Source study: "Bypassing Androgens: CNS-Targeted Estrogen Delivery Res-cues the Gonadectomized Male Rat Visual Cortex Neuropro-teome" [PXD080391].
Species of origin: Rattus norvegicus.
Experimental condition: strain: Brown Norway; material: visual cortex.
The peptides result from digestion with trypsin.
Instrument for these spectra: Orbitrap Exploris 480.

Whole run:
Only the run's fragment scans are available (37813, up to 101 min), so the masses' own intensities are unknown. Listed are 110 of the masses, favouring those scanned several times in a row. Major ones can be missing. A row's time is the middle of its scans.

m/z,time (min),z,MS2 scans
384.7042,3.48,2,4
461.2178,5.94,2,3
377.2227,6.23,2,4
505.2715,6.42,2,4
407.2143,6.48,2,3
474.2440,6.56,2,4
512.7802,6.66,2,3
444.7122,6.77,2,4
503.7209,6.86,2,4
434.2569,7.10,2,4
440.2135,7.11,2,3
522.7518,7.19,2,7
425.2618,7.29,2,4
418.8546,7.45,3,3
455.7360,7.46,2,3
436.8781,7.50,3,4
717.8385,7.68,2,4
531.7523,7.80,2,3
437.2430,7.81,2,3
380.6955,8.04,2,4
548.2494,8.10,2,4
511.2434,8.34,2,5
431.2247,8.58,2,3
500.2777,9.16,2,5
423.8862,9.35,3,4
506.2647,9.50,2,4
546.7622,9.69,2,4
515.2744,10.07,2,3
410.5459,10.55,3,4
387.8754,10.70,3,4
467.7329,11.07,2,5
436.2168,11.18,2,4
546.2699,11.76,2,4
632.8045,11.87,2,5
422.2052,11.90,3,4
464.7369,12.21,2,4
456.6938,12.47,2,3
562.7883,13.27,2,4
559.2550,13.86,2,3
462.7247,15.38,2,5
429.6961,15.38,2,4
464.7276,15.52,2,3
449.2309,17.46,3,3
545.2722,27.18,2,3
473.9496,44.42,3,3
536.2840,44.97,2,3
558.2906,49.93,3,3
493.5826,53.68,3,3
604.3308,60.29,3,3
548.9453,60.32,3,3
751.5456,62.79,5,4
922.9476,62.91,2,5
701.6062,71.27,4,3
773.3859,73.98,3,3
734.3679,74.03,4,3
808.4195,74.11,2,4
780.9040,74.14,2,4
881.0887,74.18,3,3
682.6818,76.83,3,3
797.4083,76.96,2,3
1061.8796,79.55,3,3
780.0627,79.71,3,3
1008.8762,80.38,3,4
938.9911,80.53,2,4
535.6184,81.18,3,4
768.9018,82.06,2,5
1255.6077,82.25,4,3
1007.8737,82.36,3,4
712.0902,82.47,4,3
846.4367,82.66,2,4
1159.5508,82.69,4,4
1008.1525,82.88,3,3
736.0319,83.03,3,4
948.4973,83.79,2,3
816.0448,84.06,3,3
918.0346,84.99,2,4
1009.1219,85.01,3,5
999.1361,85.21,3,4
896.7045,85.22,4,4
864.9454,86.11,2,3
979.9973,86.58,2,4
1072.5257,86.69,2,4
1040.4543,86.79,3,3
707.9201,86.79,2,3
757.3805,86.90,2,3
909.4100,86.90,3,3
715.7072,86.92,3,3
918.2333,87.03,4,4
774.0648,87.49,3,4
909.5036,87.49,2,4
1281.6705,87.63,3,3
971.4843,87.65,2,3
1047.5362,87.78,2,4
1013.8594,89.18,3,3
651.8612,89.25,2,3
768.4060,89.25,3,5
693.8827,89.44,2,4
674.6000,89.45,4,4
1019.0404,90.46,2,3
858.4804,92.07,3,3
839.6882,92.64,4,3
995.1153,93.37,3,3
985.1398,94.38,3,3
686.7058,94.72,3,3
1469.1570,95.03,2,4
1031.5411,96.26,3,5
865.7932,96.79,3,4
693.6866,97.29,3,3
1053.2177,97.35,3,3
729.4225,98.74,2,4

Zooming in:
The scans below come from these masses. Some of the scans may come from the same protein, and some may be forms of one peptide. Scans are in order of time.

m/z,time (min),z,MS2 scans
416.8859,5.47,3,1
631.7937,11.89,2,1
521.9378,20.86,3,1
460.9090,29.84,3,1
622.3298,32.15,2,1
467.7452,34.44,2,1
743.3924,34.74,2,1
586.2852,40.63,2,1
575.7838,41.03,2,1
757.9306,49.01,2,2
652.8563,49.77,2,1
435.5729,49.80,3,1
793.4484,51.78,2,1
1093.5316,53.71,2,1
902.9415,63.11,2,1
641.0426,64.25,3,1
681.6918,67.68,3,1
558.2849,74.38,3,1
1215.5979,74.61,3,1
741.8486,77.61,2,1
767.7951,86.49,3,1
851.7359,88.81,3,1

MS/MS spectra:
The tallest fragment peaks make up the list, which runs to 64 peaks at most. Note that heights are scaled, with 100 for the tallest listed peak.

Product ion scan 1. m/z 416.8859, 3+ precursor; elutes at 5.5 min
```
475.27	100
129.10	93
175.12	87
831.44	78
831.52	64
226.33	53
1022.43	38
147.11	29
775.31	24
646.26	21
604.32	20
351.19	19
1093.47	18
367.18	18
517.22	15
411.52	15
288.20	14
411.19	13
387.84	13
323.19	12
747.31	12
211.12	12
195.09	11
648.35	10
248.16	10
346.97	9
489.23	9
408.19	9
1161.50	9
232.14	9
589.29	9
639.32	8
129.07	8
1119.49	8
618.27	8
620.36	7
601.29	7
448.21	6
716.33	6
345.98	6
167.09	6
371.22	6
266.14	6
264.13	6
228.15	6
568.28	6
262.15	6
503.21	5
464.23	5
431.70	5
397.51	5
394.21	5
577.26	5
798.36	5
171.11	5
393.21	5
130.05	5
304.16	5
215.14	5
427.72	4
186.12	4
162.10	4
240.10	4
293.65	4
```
Peptide call: RGHPTVHSETK
Conf.: fairly high
From: ADAM metallopeptidase domain 11 (Adam11, D4A6U1)
Ions assigned:
ion	m/z
y1-H2O+	129.10
y1+	147.11
b3+	351.19
a3+	323.19
b6+	648.35
y2+	248.16
a6+	620.36
y5+	601.29
b3-H2O++	167.09
b5-H2O++	266.14
y4+	464.23
b7++	393.21
b8-H2O++	427.72

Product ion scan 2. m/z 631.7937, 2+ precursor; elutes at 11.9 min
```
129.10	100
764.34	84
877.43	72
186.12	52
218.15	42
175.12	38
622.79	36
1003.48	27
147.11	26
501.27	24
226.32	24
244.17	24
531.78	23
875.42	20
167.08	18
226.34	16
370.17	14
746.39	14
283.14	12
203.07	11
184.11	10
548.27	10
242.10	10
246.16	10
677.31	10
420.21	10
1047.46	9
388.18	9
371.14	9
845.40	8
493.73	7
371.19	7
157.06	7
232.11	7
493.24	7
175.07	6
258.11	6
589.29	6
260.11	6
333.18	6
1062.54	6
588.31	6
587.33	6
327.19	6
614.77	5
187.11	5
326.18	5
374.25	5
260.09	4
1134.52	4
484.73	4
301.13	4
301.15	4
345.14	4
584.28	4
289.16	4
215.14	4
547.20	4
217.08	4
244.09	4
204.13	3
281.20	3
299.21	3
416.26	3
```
Peptide call: QMQEDEQKAR
Conf.: high
From: Paralemmin-1 (Palm, Q920Q0)
Ions assigned:
ion	m/z
y1+	175.12
precursor-H2O++	622.79
y8+	1003.48
y7+	875.42
y6+	746.39
b2-H2O+	242.10
y2+	246.16
b3-NH3+	371.14
y8-NH3++	493.73
a2+	232.11
y8-H2O++	493.24
b2+	260.11
y3+	374.25
y9+	1134.52

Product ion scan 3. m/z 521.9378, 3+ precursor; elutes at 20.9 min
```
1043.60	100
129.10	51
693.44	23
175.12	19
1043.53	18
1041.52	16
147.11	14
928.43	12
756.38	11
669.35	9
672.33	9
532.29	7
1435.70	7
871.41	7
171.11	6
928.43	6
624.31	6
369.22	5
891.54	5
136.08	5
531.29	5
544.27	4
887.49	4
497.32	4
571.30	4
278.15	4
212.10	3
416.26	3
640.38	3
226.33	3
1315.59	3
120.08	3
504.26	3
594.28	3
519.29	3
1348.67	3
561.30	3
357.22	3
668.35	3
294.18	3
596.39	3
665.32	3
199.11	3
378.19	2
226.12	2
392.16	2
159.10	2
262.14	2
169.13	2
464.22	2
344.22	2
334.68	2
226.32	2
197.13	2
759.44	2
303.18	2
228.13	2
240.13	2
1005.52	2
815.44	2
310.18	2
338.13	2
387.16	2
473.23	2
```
Peptide call: KSTPVRSPGGSTMMK
Conf.: fairly high
From: Paralemmin-1 (Palm, Q920Q0)
Ions assigned:
ion	m/z
y1-H2O+	129.10
y1+	147.11
y14+	1435.70
y12++	624.31
y2+	278.15
y13+	1348.67
b2-NH3+	199.11
Further peaks fit a co-eluting peptide: KGSEAAQPTPVKPPR, charge 3, m/z 521.63; its peaks: y1+ 175.12, y3+ 369.22, b5+ 473.23, y4+ 497.32, b6+ 544.27, y5+ 596.39, b7+ 672.33, y6+ 693.44, y8+ 891.54

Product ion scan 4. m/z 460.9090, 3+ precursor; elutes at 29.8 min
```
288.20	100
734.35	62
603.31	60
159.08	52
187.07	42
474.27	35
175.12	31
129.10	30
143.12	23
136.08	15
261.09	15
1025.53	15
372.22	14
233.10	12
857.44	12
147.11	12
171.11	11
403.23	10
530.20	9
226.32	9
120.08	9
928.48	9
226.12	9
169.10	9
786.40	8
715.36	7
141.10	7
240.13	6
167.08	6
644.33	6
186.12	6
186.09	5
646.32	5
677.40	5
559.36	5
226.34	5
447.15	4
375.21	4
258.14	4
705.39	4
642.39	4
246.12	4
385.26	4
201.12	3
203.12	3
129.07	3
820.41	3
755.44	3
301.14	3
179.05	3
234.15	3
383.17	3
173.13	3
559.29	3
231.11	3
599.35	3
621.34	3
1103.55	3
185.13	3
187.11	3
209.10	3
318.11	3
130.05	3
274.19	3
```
Peptide call: AVGQPAAAAGHFQR
Conf.: high
From: 40-kDa huntingtin-associated protein (F8a1, M0RDU0)
Ions assigned:
ion	m/z
y1+	175.12
a2+	143.12
y10+	1025.53
y8+	857.44
b2+	171.11
imm(F)	120.08
y9+	928.48
y7+	786.40
y6+	715.36
y5+	644.33
Further peaks fit a co-eluting peptide: GEMEADIR, charge 2, m/z 460.71; its peaks: b2+ 187.07, y2+ 288.20, b3+ 318.11, y3+ 403.23, b4+ 447.15, y4+ 474.27, y5+ 603.31, y6+ 734.35

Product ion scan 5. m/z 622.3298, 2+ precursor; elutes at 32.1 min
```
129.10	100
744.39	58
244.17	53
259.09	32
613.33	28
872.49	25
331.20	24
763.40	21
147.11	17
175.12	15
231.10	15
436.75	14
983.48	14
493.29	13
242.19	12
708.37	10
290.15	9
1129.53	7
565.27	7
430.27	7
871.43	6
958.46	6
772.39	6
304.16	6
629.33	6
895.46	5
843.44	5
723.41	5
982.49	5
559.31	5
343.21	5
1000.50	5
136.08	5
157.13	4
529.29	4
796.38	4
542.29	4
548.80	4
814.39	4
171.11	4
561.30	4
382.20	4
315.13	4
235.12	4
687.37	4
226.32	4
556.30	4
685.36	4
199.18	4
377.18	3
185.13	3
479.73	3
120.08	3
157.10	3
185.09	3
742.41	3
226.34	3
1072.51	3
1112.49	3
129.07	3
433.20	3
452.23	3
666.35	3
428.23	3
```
Peptide call: KITSPTENEPK
Conf.: fairly high
From: Cardiomyopathy-associated protein 5 (Cmya5, M0R557)
Ions assigned:
ion	m/z
y1-H2O+	129.10
y2+	244.17
precursor-H2O++	613.33
y1+	147.11
b2+	242.19
b4+	430.27
b9-H2O+	982.49
b9+	1000.50
y7-H2O+	796.38
y7+	814.39
Further peaks fit a co-eluting peptide: IGNSYFKEER, charge 2, m/z 621.81; its peaks: b2+ 171.11, y1+ 175.12, y2+ 304.16, y3+ 433.20, y4+ 561.30, y5+ 708.37, y6+ 871.43, y7+ 958.46, y8+ 1072.51, y9+ 1129.53

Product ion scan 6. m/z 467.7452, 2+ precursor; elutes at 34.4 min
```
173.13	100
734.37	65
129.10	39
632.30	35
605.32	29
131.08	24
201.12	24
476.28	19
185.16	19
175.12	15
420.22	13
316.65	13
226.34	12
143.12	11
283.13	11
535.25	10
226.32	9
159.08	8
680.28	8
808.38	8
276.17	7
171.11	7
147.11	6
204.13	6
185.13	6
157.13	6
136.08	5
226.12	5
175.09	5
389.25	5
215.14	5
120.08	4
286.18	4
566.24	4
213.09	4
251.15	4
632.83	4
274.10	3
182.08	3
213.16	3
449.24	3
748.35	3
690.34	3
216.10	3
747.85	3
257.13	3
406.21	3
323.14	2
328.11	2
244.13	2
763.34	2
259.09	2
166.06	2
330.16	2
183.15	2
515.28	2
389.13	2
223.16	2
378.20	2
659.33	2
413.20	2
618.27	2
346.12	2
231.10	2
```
Peptide call: SLEESITR
Conf.: high
From: Paralemmin-1 (Palm, Q920Q0)
Ions assigned:
ion	m/z
a2+	173.13
y6+	734.37
y5+	605.32
b2+	201.12
y4+	476.28
y1+	175.12
y2+	276.17
y3+	389.25
internal IT	215.14
internal EES-H2O	328.11
internal EE	259.09
b3+	330.16
b6+	659.33
internal EES	346.12
internal EE-CO	231.10

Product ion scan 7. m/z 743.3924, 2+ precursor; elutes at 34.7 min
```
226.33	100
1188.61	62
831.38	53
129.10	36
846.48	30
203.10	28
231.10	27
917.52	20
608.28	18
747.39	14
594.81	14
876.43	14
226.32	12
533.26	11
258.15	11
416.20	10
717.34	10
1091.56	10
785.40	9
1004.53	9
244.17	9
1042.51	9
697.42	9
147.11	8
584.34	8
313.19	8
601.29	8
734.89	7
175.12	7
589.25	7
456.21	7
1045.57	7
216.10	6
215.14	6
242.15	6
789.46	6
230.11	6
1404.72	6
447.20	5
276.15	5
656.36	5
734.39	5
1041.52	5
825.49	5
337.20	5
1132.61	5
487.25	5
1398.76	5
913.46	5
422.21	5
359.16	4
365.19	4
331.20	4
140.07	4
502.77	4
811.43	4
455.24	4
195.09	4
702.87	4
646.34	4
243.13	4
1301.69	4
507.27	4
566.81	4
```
Peptide call: SPLPSKETIEQEK
Conf.: high
From: Syntaxin-1B (Stx1b, A0A8I5Y9T5)
Ions assigned:
ion	m/z
y10+	1188.61
y1-H2O+	129.10
y6+	747.39
y10++	594.81
y7+	876.43
y4+	533.26
y2-H2O+	258.15
y9+	1091.56
y8+	1004.53
y1+	147.11
internal PSK	313.19
precursor-NH3++	734.89
y2+	276.15
internal PSKETI	656.36
precursor-H2O++	734.39
y12+	1398.76
y6-H2O++	365.19
y8++	502.77
y5+	646.34
y11+	1301.69
Further peaks fit a co-eluting peptide: KAAAELLQSQGSQAGGSQTLKR, charge 3, m/z 743.74; its peaks: y1+ 175.12, b6+ 584.34, b7+ 697.42, y7+ 789.46, b8+ 825.49, y8+ 846.48, y9+ 917.52, y10+ 1045.57, y11+ 1132.61, y14+ 1404.72

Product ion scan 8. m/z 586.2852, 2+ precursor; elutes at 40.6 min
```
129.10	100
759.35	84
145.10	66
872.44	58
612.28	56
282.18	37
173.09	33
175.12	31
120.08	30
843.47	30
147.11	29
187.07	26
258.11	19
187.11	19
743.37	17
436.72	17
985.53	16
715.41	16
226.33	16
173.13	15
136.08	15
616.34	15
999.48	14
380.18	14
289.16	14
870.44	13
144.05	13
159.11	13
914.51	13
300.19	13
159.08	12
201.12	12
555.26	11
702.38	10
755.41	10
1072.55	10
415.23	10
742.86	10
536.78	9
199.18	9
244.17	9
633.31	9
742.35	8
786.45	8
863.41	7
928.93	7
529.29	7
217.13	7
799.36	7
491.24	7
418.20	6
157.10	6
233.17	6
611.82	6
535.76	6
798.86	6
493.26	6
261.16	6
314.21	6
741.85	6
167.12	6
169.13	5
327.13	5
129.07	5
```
Peptide call: TAEDAKDFFK
Conf.: high
From: Prefoldin subunit 5 (Pfdn5, B5DFN4)
Ions assigned:
ion	m/z
y1-H2O+	129.10
a2+	145.10
b2+	173.09
imm(F)	120.08
y1+	147.11
y8+	999.48
y7+	870.44
y6+	755.41
y8-H2O++	491.24
y9++	535.76
Further peaks fit a co-eluting peptide: VSILFGHENR, charge 2, m/z 586.31; its peaks: y1+ 175.12, b2+ 187.11, y2+ 289.16, b3+ 300.19, y3+ 418.20, y4+ 555.26, y5+ 612.28, y6+ 759.35, y7+ 872.44, y9+ 1072.55

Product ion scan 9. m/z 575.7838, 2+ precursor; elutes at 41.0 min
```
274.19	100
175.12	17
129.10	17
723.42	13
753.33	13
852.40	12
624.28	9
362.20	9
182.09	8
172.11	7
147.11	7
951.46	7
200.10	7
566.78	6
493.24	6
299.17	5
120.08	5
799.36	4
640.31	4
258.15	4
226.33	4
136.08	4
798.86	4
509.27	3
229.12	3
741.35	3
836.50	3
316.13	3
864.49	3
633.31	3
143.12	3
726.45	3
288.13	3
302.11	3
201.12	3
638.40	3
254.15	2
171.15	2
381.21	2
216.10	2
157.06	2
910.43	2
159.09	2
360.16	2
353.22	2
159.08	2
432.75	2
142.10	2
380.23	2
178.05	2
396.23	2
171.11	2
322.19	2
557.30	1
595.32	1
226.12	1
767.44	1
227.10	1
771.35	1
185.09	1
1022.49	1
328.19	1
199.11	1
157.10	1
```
Peptide call: QAVVEMMSQK
Conf.: high
From: Prefoldin subunit 5 (Pfdn5, B5DFN4)
Ions assigned:
ion	m/z
y1-H2O+	129.10
y6+	753.33
y7+	852.40
y5+	624.28
y3+	362.20
b2-H2O+	182.09
a2+	172.11
y1+	147.11
y8+	951.46
b2+	200.10
precursor-H2O++	566.78
y4+	493.24
b3+	299.17
b6-H2O+	640.31
y2-NH3+	258.15
b5-H2O+	509.27
b4-NH3+	381.21
internal VEM	360.16
b4-H2O+	380.23
b7-H2O+	771.35
y9+	1022.49
internal VVE	328.19

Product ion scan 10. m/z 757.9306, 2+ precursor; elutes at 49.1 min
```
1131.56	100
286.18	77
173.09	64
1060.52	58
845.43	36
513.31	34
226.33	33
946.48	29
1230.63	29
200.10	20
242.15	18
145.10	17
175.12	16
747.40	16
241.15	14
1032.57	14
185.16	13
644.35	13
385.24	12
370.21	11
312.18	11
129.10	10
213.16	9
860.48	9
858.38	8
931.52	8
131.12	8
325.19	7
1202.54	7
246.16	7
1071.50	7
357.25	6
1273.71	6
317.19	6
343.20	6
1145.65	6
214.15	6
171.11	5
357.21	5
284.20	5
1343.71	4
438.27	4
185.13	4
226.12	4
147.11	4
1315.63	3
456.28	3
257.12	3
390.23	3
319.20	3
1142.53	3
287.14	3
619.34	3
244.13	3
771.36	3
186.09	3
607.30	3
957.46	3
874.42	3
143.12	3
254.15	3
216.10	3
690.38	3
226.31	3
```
Peptide call: IQQLTALGATQATAK
Conf.: fairly high
From: Prefoldin subunit 5 (Pfdn5, B5DFN4)
Ions assigned:
ion	m/z
b2+	242.15
y8+	747.40
y11+	1032.57
b3+	370.21
y1-H2O+	129.10
y9+	860.48
y10+	931.52
y13+	1273.71
y12+	1145.65
a2+	214.15
y1+	147.11
y4+	390.23
y3+	319.20
y6+	619.34
y7+	690.38

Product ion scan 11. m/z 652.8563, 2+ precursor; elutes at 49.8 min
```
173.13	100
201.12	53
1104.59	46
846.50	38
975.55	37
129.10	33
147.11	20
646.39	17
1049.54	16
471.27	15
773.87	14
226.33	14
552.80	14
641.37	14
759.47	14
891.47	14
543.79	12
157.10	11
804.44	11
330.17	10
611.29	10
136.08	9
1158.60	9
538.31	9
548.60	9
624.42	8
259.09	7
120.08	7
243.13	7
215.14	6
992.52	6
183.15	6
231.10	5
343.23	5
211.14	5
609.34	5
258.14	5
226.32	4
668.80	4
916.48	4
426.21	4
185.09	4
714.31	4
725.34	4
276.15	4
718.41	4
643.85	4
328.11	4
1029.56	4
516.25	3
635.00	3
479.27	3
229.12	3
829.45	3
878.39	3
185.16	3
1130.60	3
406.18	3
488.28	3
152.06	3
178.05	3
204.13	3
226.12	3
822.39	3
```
Compared with scan 6, the neutral mass is about 370.22 Da heavier. The peaks in common include scan 6's b2+ and b3+. Shifted by that mass: scan 6's b6+ to 1029.56 (b9+ here), y2+ to 646.39 (y5+ here), y3+ to 759.47 (y6+ here), y4+ to 846.50 (y7+ here), y5+ to 975.55 (y8+ here).
Peptide call: SLEESITRLEK
Conf.: high
From: Paralemmin-1 (Palm, Q920Q0)
Ions assigned:
ion	m/z
a2+	173.13
b2+	201.12
y9+	1104.59
y7+	846.50
y8+	975.55
y1-H2O+	129.10
y1+	147.11
y5+	646.39
y9++	552.80
y6+	759.47
y9-H2O++	543.79
b3+	330.17
b10+	1158.60
internal EE	259.09
internal LE	243.13
internal IT	215.14
internal EE-CO	231.10
y10++	609.34
y2-H2O+	258.14
b8+	916.48
y2+	276.15
precursor-H2O++	643.85
b9+	1029.56
y8-H2O++	479.27
a10+	1130.60
y8++	488.28

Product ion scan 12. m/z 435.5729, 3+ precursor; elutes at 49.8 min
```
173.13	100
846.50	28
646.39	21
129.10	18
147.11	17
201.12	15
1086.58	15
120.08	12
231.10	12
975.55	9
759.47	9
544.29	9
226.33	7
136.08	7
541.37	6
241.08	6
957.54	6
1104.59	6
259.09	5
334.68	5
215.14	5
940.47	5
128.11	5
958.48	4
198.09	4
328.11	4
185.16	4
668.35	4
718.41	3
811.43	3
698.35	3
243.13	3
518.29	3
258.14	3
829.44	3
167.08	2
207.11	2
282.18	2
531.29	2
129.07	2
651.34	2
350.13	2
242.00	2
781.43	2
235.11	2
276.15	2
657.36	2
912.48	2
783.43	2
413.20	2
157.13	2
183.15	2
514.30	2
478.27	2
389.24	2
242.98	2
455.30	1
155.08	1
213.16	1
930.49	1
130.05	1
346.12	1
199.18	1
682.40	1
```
Same neutral mass as scan 11, in a different charge state and at about the same time. Recurring here: scan 11's b2+, y1+, y2+, y5+, y6+, y7+, y8+ and y9+.
Peptide call: SLEESITRLEK
Conf.: high
From: Paralemmin-1 (Palm, Q920Q0)
Ions assigned:
ion	m/z
a2+	173.13
y7+	846.50
y5+	646.39
y1-H2O+	129.10
y1+	147.11
b2+	201.12
y9-H2O+	1086.58
internal EE-CO	231.10
y8+	975.55
y6+	759.47
internal EE-H2O	241.08
y8-H2O+	957.54
y9+	1104.59
internal EE	259.09
internal IT	215.14
internal EES-H2O	328.11
internal LE	243.13
y2-H2O+	258.14
y2+	276.15
y3+	389.24
internal EES	346.12

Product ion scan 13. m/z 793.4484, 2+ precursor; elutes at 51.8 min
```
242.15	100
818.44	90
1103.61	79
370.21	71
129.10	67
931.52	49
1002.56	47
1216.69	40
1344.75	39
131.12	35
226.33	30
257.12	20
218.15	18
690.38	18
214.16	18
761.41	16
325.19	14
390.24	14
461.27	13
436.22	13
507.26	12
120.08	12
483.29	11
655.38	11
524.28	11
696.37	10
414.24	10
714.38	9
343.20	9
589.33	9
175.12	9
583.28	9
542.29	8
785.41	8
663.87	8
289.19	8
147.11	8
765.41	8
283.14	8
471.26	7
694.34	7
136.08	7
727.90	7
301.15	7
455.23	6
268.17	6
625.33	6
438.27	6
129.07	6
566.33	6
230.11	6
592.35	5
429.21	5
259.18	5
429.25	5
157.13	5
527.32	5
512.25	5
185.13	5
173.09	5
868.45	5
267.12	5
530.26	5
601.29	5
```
Against scan 10, the neutral mass is about 71.04 Da heavier. Shared peaks include that scan's b2+ and b3+. Shifted by that mass: scan 10's y1+ to 218.15 (y2+ here), y3+ to 390.24 (y4+ here), y4+ to 461.27 (y5+ here), y6+ to 690.38 (y7+ here), y7+ to 761.41 (y8+ here).
Peptide call: IQQLTALGATQATAKA
Conf.: high
From: Prefoldin subunit 5 (Pfdn5, B5DFN4)
Ions assigned:
ion	m/z
b2+	242.15
y9+	818.44
y12+	1103.61
b3+	370.21
y10+	931.52
y11+	1002.56
y13+	1216.69
y14+	1344.75
internal QQ	257.12
y2+	218.15
y7+	690.38
a2+	214.16
y8+	761.41
internal QLT-H2O	325.19
y4+	390.24
y5+	461.27
b4+	483.29
b6+	655.38
internal QLTA	414.24
internal QLT	343.20
y6+	589.33
y14-H2O++	663.87
y3+	289.19
internal ATQ-H2O	283.14
internal QQLT	471.26
y15-H2O++	727.90
internal ATQ	301.15
internal GA	129.07
b5-H2O+	566.33
internal TQ	230.11
internal AL-CO	157.13
internal AL	185.13
internal TA	173.09

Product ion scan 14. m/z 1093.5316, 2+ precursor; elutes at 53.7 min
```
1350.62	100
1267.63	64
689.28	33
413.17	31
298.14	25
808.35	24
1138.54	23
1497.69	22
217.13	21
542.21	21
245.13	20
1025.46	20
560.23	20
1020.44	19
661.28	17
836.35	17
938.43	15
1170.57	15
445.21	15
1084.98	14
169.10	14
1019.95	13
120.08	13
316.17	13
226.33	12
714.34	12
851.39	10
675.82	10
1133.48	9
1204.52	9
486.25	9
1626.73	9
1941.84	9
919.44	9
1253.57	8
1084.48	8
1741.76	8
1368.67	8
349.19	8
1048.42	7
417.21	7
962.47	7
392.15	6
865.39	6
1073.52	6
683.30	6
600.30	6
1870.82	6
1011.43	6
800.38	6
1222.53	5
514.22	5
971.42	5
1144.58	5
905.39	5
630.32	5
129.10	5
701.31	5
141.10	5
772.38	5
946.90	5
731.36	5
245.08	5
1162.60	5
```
Peptide call: TSPSTSSAVTPPPVGNQSGQSIS
Conf.: low
From: Isoform XA of Plasma membrane calcium-transporting ATPase 4 (Atp2b4, Q64542-2), if the peptide is right
Ions assigned:
ion	m/z
y13+	1267.63
y12+	1170.57
b10+	919.44
y14+	1368.67
y11+	1073.52
b9-H2O+	800.38
b8-H2O+	701.31
Further peaks fit a co-eluting peptide: FPAEDEFPDLSSHNNHMAK, charge 2, m/z 1093.48; its peaks: b2+ 245.13, b3+ 316.17, y3+ 349.19, b4+ 445.21, y4+ 486.25, b5+ 560.23, y5+ 600.30, b6+ 689.28, y6+ 714.34, b7+ 836.35, y7+ 851.39, y8+ 938.43, y9+ 1025.46, b9+ 1048.42, y10+ 1138.54, y11+ 1253.57, y12+ 1350.62, y13+ 1497.69, y14+ 1626.73, y15+ 1741.76, y17+ 1941.84

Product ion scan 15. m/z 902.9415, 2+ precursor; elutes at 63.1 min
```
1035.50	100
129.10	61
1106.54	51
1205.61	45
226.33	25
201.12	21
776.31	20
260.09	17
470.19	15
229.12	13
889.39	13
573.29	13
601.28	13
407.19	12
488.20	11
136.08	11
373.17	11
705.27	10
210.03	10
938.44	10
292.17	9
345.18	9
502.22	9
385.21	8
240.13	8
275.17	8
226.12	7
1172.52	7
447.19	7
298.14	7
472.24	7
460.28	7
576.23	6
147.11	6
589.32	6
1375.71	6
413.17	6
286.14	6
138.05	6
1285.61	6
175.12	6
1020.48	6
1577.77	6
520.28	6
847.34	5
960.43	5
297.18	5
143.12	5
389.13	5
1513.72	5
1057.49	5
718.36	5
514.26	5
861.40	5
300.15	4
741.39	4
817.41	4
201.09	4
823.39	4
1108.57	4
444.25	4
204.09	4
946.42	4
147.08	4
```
Peptide call: YKDIIDSFYQEQKQ
Conf.: fairly high
From: Long-chain-fatty-acid--CoA ligase ACSBG1 (Acsbg1, Q924N5)
Ions assigned:
ion	m/z
b3+	407.19
imm(Y)	136.08
b2+	292.17
y2+	275.17
y9+	1172.52
y10+	1285.61
b4+	520.28
y12+	1513.72
y8+	1057.49
y4-H2O+	514.26
b7-H2O+	817.41
y6+	823.39
y1+	147.08

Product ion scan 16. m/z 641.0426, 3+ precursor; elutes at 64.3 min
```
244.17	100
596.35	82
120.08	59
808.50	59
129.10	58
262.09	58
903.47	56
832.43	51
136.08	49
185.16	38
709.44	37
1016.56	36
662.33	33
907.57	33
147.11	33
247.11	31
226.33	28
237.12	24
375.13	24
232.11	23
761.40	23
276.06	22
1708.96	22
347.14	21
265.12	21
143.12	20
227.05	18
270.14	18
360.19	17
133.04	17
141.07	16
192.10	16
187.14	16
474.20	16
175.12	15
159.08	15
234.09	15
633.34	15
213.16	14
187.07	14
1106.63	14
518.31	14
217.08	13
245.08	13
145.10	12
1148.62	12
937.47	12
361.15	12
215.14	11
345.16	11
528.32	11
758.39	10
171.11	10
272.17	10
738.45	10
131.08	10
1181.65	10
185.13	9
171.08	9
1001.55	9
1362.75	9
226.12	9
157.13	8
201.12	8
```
Peptide call: VLSSTTLLPRDPLPQGVK
Conf.: fairly high
From: Paralemmin-1 (Palm, Q920Q0)
Ions assigned:
ion	m/z
y1-H2O+	129.10
a2+	185.16
y1+	147.11
y16+	1708.96
b2+	213.16
y10+	1106.63
y5+	528.32
y7+	738.45
Further peaks fit a co-eluting peptide: YTLAAQDLVMR, charge 2, m/z 640.84; its peaks: y1+ 175.12, b2+ 265.12, y4+ 518.31, y5+ 633.34, y6+ 761.40, y7+ 832.43, y8+ 903.47, y9+ 1016.56

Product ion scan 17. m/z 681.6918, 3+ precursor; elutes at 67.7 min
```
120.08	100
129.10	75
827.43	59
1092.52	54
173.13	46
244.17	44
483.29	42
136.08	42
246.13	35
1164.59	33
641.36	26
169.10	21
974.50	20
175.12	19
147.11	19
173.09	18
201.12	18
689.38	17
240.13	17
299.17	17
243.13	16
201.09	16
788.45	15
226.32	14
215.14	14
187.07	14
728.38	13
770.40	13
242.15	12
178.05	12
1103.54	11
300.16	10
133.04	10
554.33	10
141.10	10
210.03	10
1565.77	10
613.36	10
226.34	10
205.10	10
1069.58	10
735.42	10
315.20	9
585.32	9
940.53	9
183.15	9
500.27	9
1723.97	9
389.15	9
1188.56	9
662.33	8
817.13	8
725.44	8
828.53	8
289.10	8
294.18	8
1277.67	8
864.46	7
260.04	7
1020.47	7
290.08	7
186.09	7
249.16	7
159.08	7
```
Peptide call: LEKEIDVLEFGESAPAAPK
Conf.: high
From: Paralemmin-1 (Palm, Q920Q0)
Ions assigned:
ion	m/z
imm(F)	120.08
y1-H2O+	129.10
y9+	827.43
y2+	244.17
y5+	483.29
y7+	641.36
y10+	974.50
y1+	147.11
internal APA	240.13
b2+	243.13
a2+	215.14
b6+	728.38
y8+	770.40
y5++	242.15
y11+	1103.54
y6+	554.33
b5+	613.36
b9+	1069.58
y3+	315.20
b8+	940.53
b4+	500.27
Further peaks fit a co-eluting peptide: AEYLC(cam)QIGDKEGALTAFR, charge 3, m/z 681.34; its peaks: y1+ 175.12, b2+ 201.09, y7+ 735.42, y8+ 864.46, y11+ 1164.59, y14+ 1565.77

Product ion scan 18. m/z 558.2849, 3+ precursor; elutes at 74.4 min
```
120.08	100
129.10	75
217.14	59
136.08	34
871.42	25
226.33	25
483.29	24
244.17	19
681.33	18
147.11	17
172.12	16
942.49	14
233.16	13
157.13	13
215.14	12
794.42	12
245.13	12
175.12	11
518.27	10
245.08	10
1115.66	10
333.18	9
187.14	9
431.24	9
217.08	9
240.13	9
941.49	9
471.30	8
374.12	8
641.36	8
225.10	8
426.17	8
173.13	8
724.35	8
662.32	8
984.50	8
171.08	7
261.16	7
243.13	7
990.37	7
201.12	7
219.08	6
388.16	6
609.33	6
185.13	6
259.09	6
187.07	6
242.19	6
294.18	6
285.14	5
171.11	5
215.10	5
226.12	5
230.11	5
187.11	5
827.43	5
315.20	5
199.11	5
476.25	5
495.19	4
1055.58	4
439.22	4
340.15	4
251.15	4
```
Compared with scan 17, this peptide measures about 370.22 Da lighter. The peaks in common include scan 17's y1+, y2+, y3+, y5+, y7+ and y9+. Shifted by that mass: scan 17's b5+ to 243.13 (b2+ here).
Peptide call: EIDVLEFGESAPAAPK
Conf.: fairly high
From: Paralemmin-1 (Palm, Q920Q0)
Ions assigned:
ion	m/z
imm(F)	120.08
y1-H2O+	129.10
y5+	483.29
y2+	244.17
y1+	147.11
a2+	215.14
internal APA	240.13
y7+	641.36
b2+	243.13
y9+	827.43
y3+	315.20
b4-H2O+	439.22
b3-H2O+	340.15
Further peaks fit a co-eluting peptide: LKTQPTDEEMLFIYSHFK, charge 4, m/z 557.53; its peaks: b2+ 242.19, y2+ 294.18, y3+ 431.24, y4+ 518.27, y5+ 681.33, y6+ 794.42, y7+ 941.49

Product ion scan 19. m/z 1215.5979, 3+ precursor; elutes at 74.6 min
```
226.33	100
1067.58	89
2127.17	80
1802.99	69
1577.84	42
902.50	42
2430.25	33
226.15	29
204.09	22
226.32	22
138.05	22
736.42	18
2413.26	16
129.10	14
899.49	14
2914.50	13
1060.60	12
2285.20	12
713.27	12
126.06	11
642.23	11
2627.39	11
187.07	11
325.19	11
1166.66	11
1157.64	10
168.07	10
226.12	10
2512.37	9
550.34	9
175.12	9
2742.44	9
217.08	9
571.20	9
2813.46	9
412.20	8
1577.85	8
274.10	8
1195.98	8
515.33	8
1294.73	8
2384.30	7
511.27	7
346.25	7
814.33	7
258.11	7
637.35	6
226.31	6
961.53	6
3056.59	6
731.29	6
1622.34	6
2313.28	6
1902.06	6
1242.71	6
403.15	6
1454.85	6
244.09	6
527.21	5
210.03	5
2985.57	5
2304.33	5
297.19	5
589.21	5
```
Peptide call: SEGEGEAATADDGAASVPGAVPKPWQVPAPASEVQIR
Conf.: high
From: BRISC and BRCA1-A complex member 1 (Babam1, Q5XIJ6)
Ions assigned:
ion	m/z
y10+	1067.58
y20+	2127.17
y16+	1802.99
y14+	1577.84
internal PK	226.15
internal PKPWQV	736.42
y8+	899.49
y29+	2914.50
b8-H2O+	713.27
b7-H2O+	642.23
y26+	2627.39
internal EG	187.07
internal QVP	325.19
y11+	1166.66
internal PGA	226.12
y25+	2512.37
internal PGAVPK	550.34
y1+	175.12
y27+	2742.44
b2+	217.08
b6-H2O+	571.20
y28+	2813.46
internal PWQ	412.20
b3+	274.10
y4+	515.33
y12+	1294.73
y23+	2384.30
internal PWQV	511.27
b9-H2O+	814.33
internal GEA	258.11
internal PKPWQ	637.35
y31+	3056.59
b8+	731.29
y22+	2313.28
y17+	1902.06
b4+	403.15
internal GEG	244.09
y30+	2985.57
b6+	589.21

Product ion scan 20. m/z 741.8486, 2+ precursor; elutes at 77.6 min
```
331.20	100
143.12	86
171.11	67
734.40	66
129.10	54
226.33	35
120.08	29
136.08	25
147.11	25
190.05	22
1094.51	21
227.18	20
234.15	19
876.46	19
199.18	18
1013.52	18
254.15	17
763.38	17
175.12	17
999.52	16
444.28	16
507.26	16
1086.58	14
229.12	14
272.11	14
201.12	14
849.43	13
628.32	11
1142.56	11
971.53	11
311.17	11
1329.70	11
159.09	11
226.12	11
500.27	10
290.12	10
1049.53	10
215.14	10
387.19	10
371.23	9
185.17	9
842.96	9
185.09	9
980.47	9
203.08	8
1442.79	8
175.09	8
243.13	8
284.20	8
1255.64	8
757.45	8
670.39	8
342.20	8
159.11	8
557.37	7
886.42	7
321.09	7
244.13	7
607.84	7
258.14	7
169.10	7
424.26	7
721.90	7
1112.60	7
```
Peptide call: MASVNMDPALMFR
Conf.: high
From: Rap guanine nucleotide exchange factor 2 (Rapgef2, F1M386)
Ions assigned:
ion	m/z
y6+	734.40
imm(F)	120.08
y9+	1094.51
y1+	175.12
b3-H2O+	272.11
y7+	849.43
b3+	290.12
y8+	980.47
b2+	203.08
a2+	175.09
Further peaks fit a co-eluting peptide: AVLSAVELLDKSNQAELLPSK, charge 3, m/z 742.42; its peaks: y1+ 147.11, b2+ 171.11, y2+ 234.15, b3+ 284.20, y3+ 331.20, b4+ 371.23, y4+ 444.28, y5+ 557.37, y10+ 1086.58, y12+ 1329.70

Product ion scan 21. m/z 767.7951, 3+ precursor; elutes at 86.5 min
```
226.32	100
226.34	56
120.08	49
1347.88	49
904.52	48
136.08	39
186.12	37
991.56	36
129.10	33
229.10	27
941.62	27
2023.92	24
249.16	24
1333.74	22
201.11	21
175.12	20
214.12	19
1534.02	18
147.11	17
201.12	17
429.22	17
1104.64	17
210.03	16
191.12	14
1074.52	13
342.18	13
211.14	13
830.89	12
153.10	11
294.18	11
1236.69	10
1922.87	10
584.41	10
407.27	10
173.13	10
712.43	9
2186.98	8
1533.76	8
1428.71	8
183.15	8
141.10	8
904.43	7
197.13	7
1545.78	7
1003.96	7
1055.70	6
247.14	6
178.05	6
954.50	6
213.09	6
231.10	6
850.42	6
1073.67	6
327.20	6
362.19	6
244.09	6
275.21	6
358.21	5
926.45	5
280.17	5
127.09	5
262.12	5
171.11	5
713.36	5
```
Peptide call: NVLSGQNLQPPVIPLFPVIKK
Conf.: fairly high
From: Rap guanine nucleotide exchange factor 2 (Rapgef2, F1M386)
Ions assigned:
ion	m/z
imm(F)	120.08
y12+	1347.88
a2+	186.12
y1-H2O+	129.10
y8+	941.62
b2+	214.12
y1+	147.11
internal PPV	294.18
y5+	584.41
internal PPVI	407.27
b9+	954.50
b3+	327.20
y2+	275.21
internal PLF	358.21
b7+	713.36
Further peaks fit a co-eluting peptide: ISPMLSPFISSVVR, charge 2, m/z 766.93; its peaks: y1+ 175.12, b2+ 201.12, b4+ 429.22, y8+ 904.52, y9+ 991.56, y10+ 1104.64

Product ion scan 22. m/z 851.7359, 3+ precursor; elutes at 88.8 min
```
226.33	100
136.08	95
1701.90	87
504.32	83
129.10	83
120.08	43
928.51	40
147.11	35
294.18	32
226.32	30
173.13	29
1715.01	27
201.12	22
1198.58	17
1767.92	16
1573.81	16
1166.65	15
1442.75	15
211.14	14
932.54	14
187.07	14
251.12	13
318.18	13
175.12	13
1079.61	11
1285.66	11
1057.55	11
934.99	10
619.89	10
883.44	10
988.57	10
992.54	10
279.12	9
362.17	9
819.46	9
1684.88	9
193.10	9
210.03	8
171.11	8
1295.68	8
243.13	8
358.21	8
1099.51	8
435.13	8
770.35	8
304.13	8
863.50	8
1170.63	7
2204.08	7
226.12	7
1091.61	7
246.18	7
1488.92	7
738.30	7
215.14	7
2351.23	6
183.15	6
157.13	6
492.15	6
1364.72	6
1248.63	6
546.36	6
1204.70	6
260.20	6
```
Peptide call: no reliable match
A peptide near this m/z would explain some peaks: KMFESFIESVPLFK, charge 2, m/z 851.45; its peaks: y1+ 147.11, y2+ 294.18, y4+ 504.32, b6+ 770.35, y7+ 819.46, b7+ 883.44, y8+ 932.54, y9+ 1079.61, b9+ 1099.51, y10+ 1166.65, b10+ 1198.58, y11+ 1295.68

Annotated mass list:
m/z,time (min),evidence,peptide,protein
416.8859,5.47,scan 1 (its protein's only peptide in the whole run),RGHPTVHSETK,Adam11 (rests on one peptide)
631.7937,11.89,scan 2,QMQEDEQKAR,Palm
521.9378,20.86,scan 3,KSTPVRSPGGSTMMK,Palm
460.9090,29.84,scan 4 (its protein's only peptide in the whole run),AVGQPAAAAGHFQR,F8a1 (rests on one peptide)
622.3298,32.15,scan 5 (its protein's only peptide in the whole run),KITSPTENEPK,Cmya5 (rests on one peptide)
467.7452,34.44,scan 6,SLEESITR,Palm
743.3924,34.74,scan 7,SPLPSKETIEQEK,Stx1b
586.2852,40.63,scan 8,TAEDAKDFFK,Pfdn5
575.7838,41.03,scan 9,QAVVEMMSQK,Pfdn5
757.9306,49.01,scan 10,IQQLTALGATQATAK,Pfdn5
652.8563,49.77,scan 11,SLEESITRLEK,Palm
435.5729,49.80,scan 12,SLEESITRLEK,Palm
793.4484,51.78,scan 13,IQQLTALGATQATAKA,Pfdn5
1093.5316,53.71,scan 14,TSPSTSSAVTPPPVGNQSGQSIS (uncertain),"Atp2b4, if the peptide is right"
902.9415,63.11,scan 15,YKDIIDSFYQEQKQ,Acsbg1
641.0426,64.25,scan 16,VLSSTTLLPRDPLPQGVK,Palm
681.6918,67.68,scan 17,LEKEIDVLEFGESAPAAPK,Palm
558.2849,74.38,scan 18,EIDVLEFGESAPAAPK,Palm
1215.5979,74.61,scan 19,SEGEGEAATADDGAASVPGAVPKPWQVPAPASEVQIR,Babam1
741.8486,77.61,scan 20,MASVNMDPALMFR,Rapgef2
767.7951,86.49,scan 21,NVLSGQNLQPPVIPLFPVIKK,Rapgef2
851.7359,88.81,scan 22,unknown,-

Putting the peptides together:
- Scans 2, 3, 6, 11, 12, 16, 17 and 18: 7 peptides of Paralemmin-1 (Palm, Q920Q0). These scans cover residues 73-109, 151-165 and 186-203 of its 383 residues.
- Scans 8, 9, 10 and 13: 4 peptides of Prefoldin subunit 5 (Pfdn5, B5DFN4). These scans cover residues 95-104 and 129-154 of its 154 residues.
- Scans 20 and 21: 2 peptides of Rap guanine nucleotide exchange factor 2 (Rapgef2, F1M386). These scans cover residues 855-875 and 910-922 of its 1496 residues.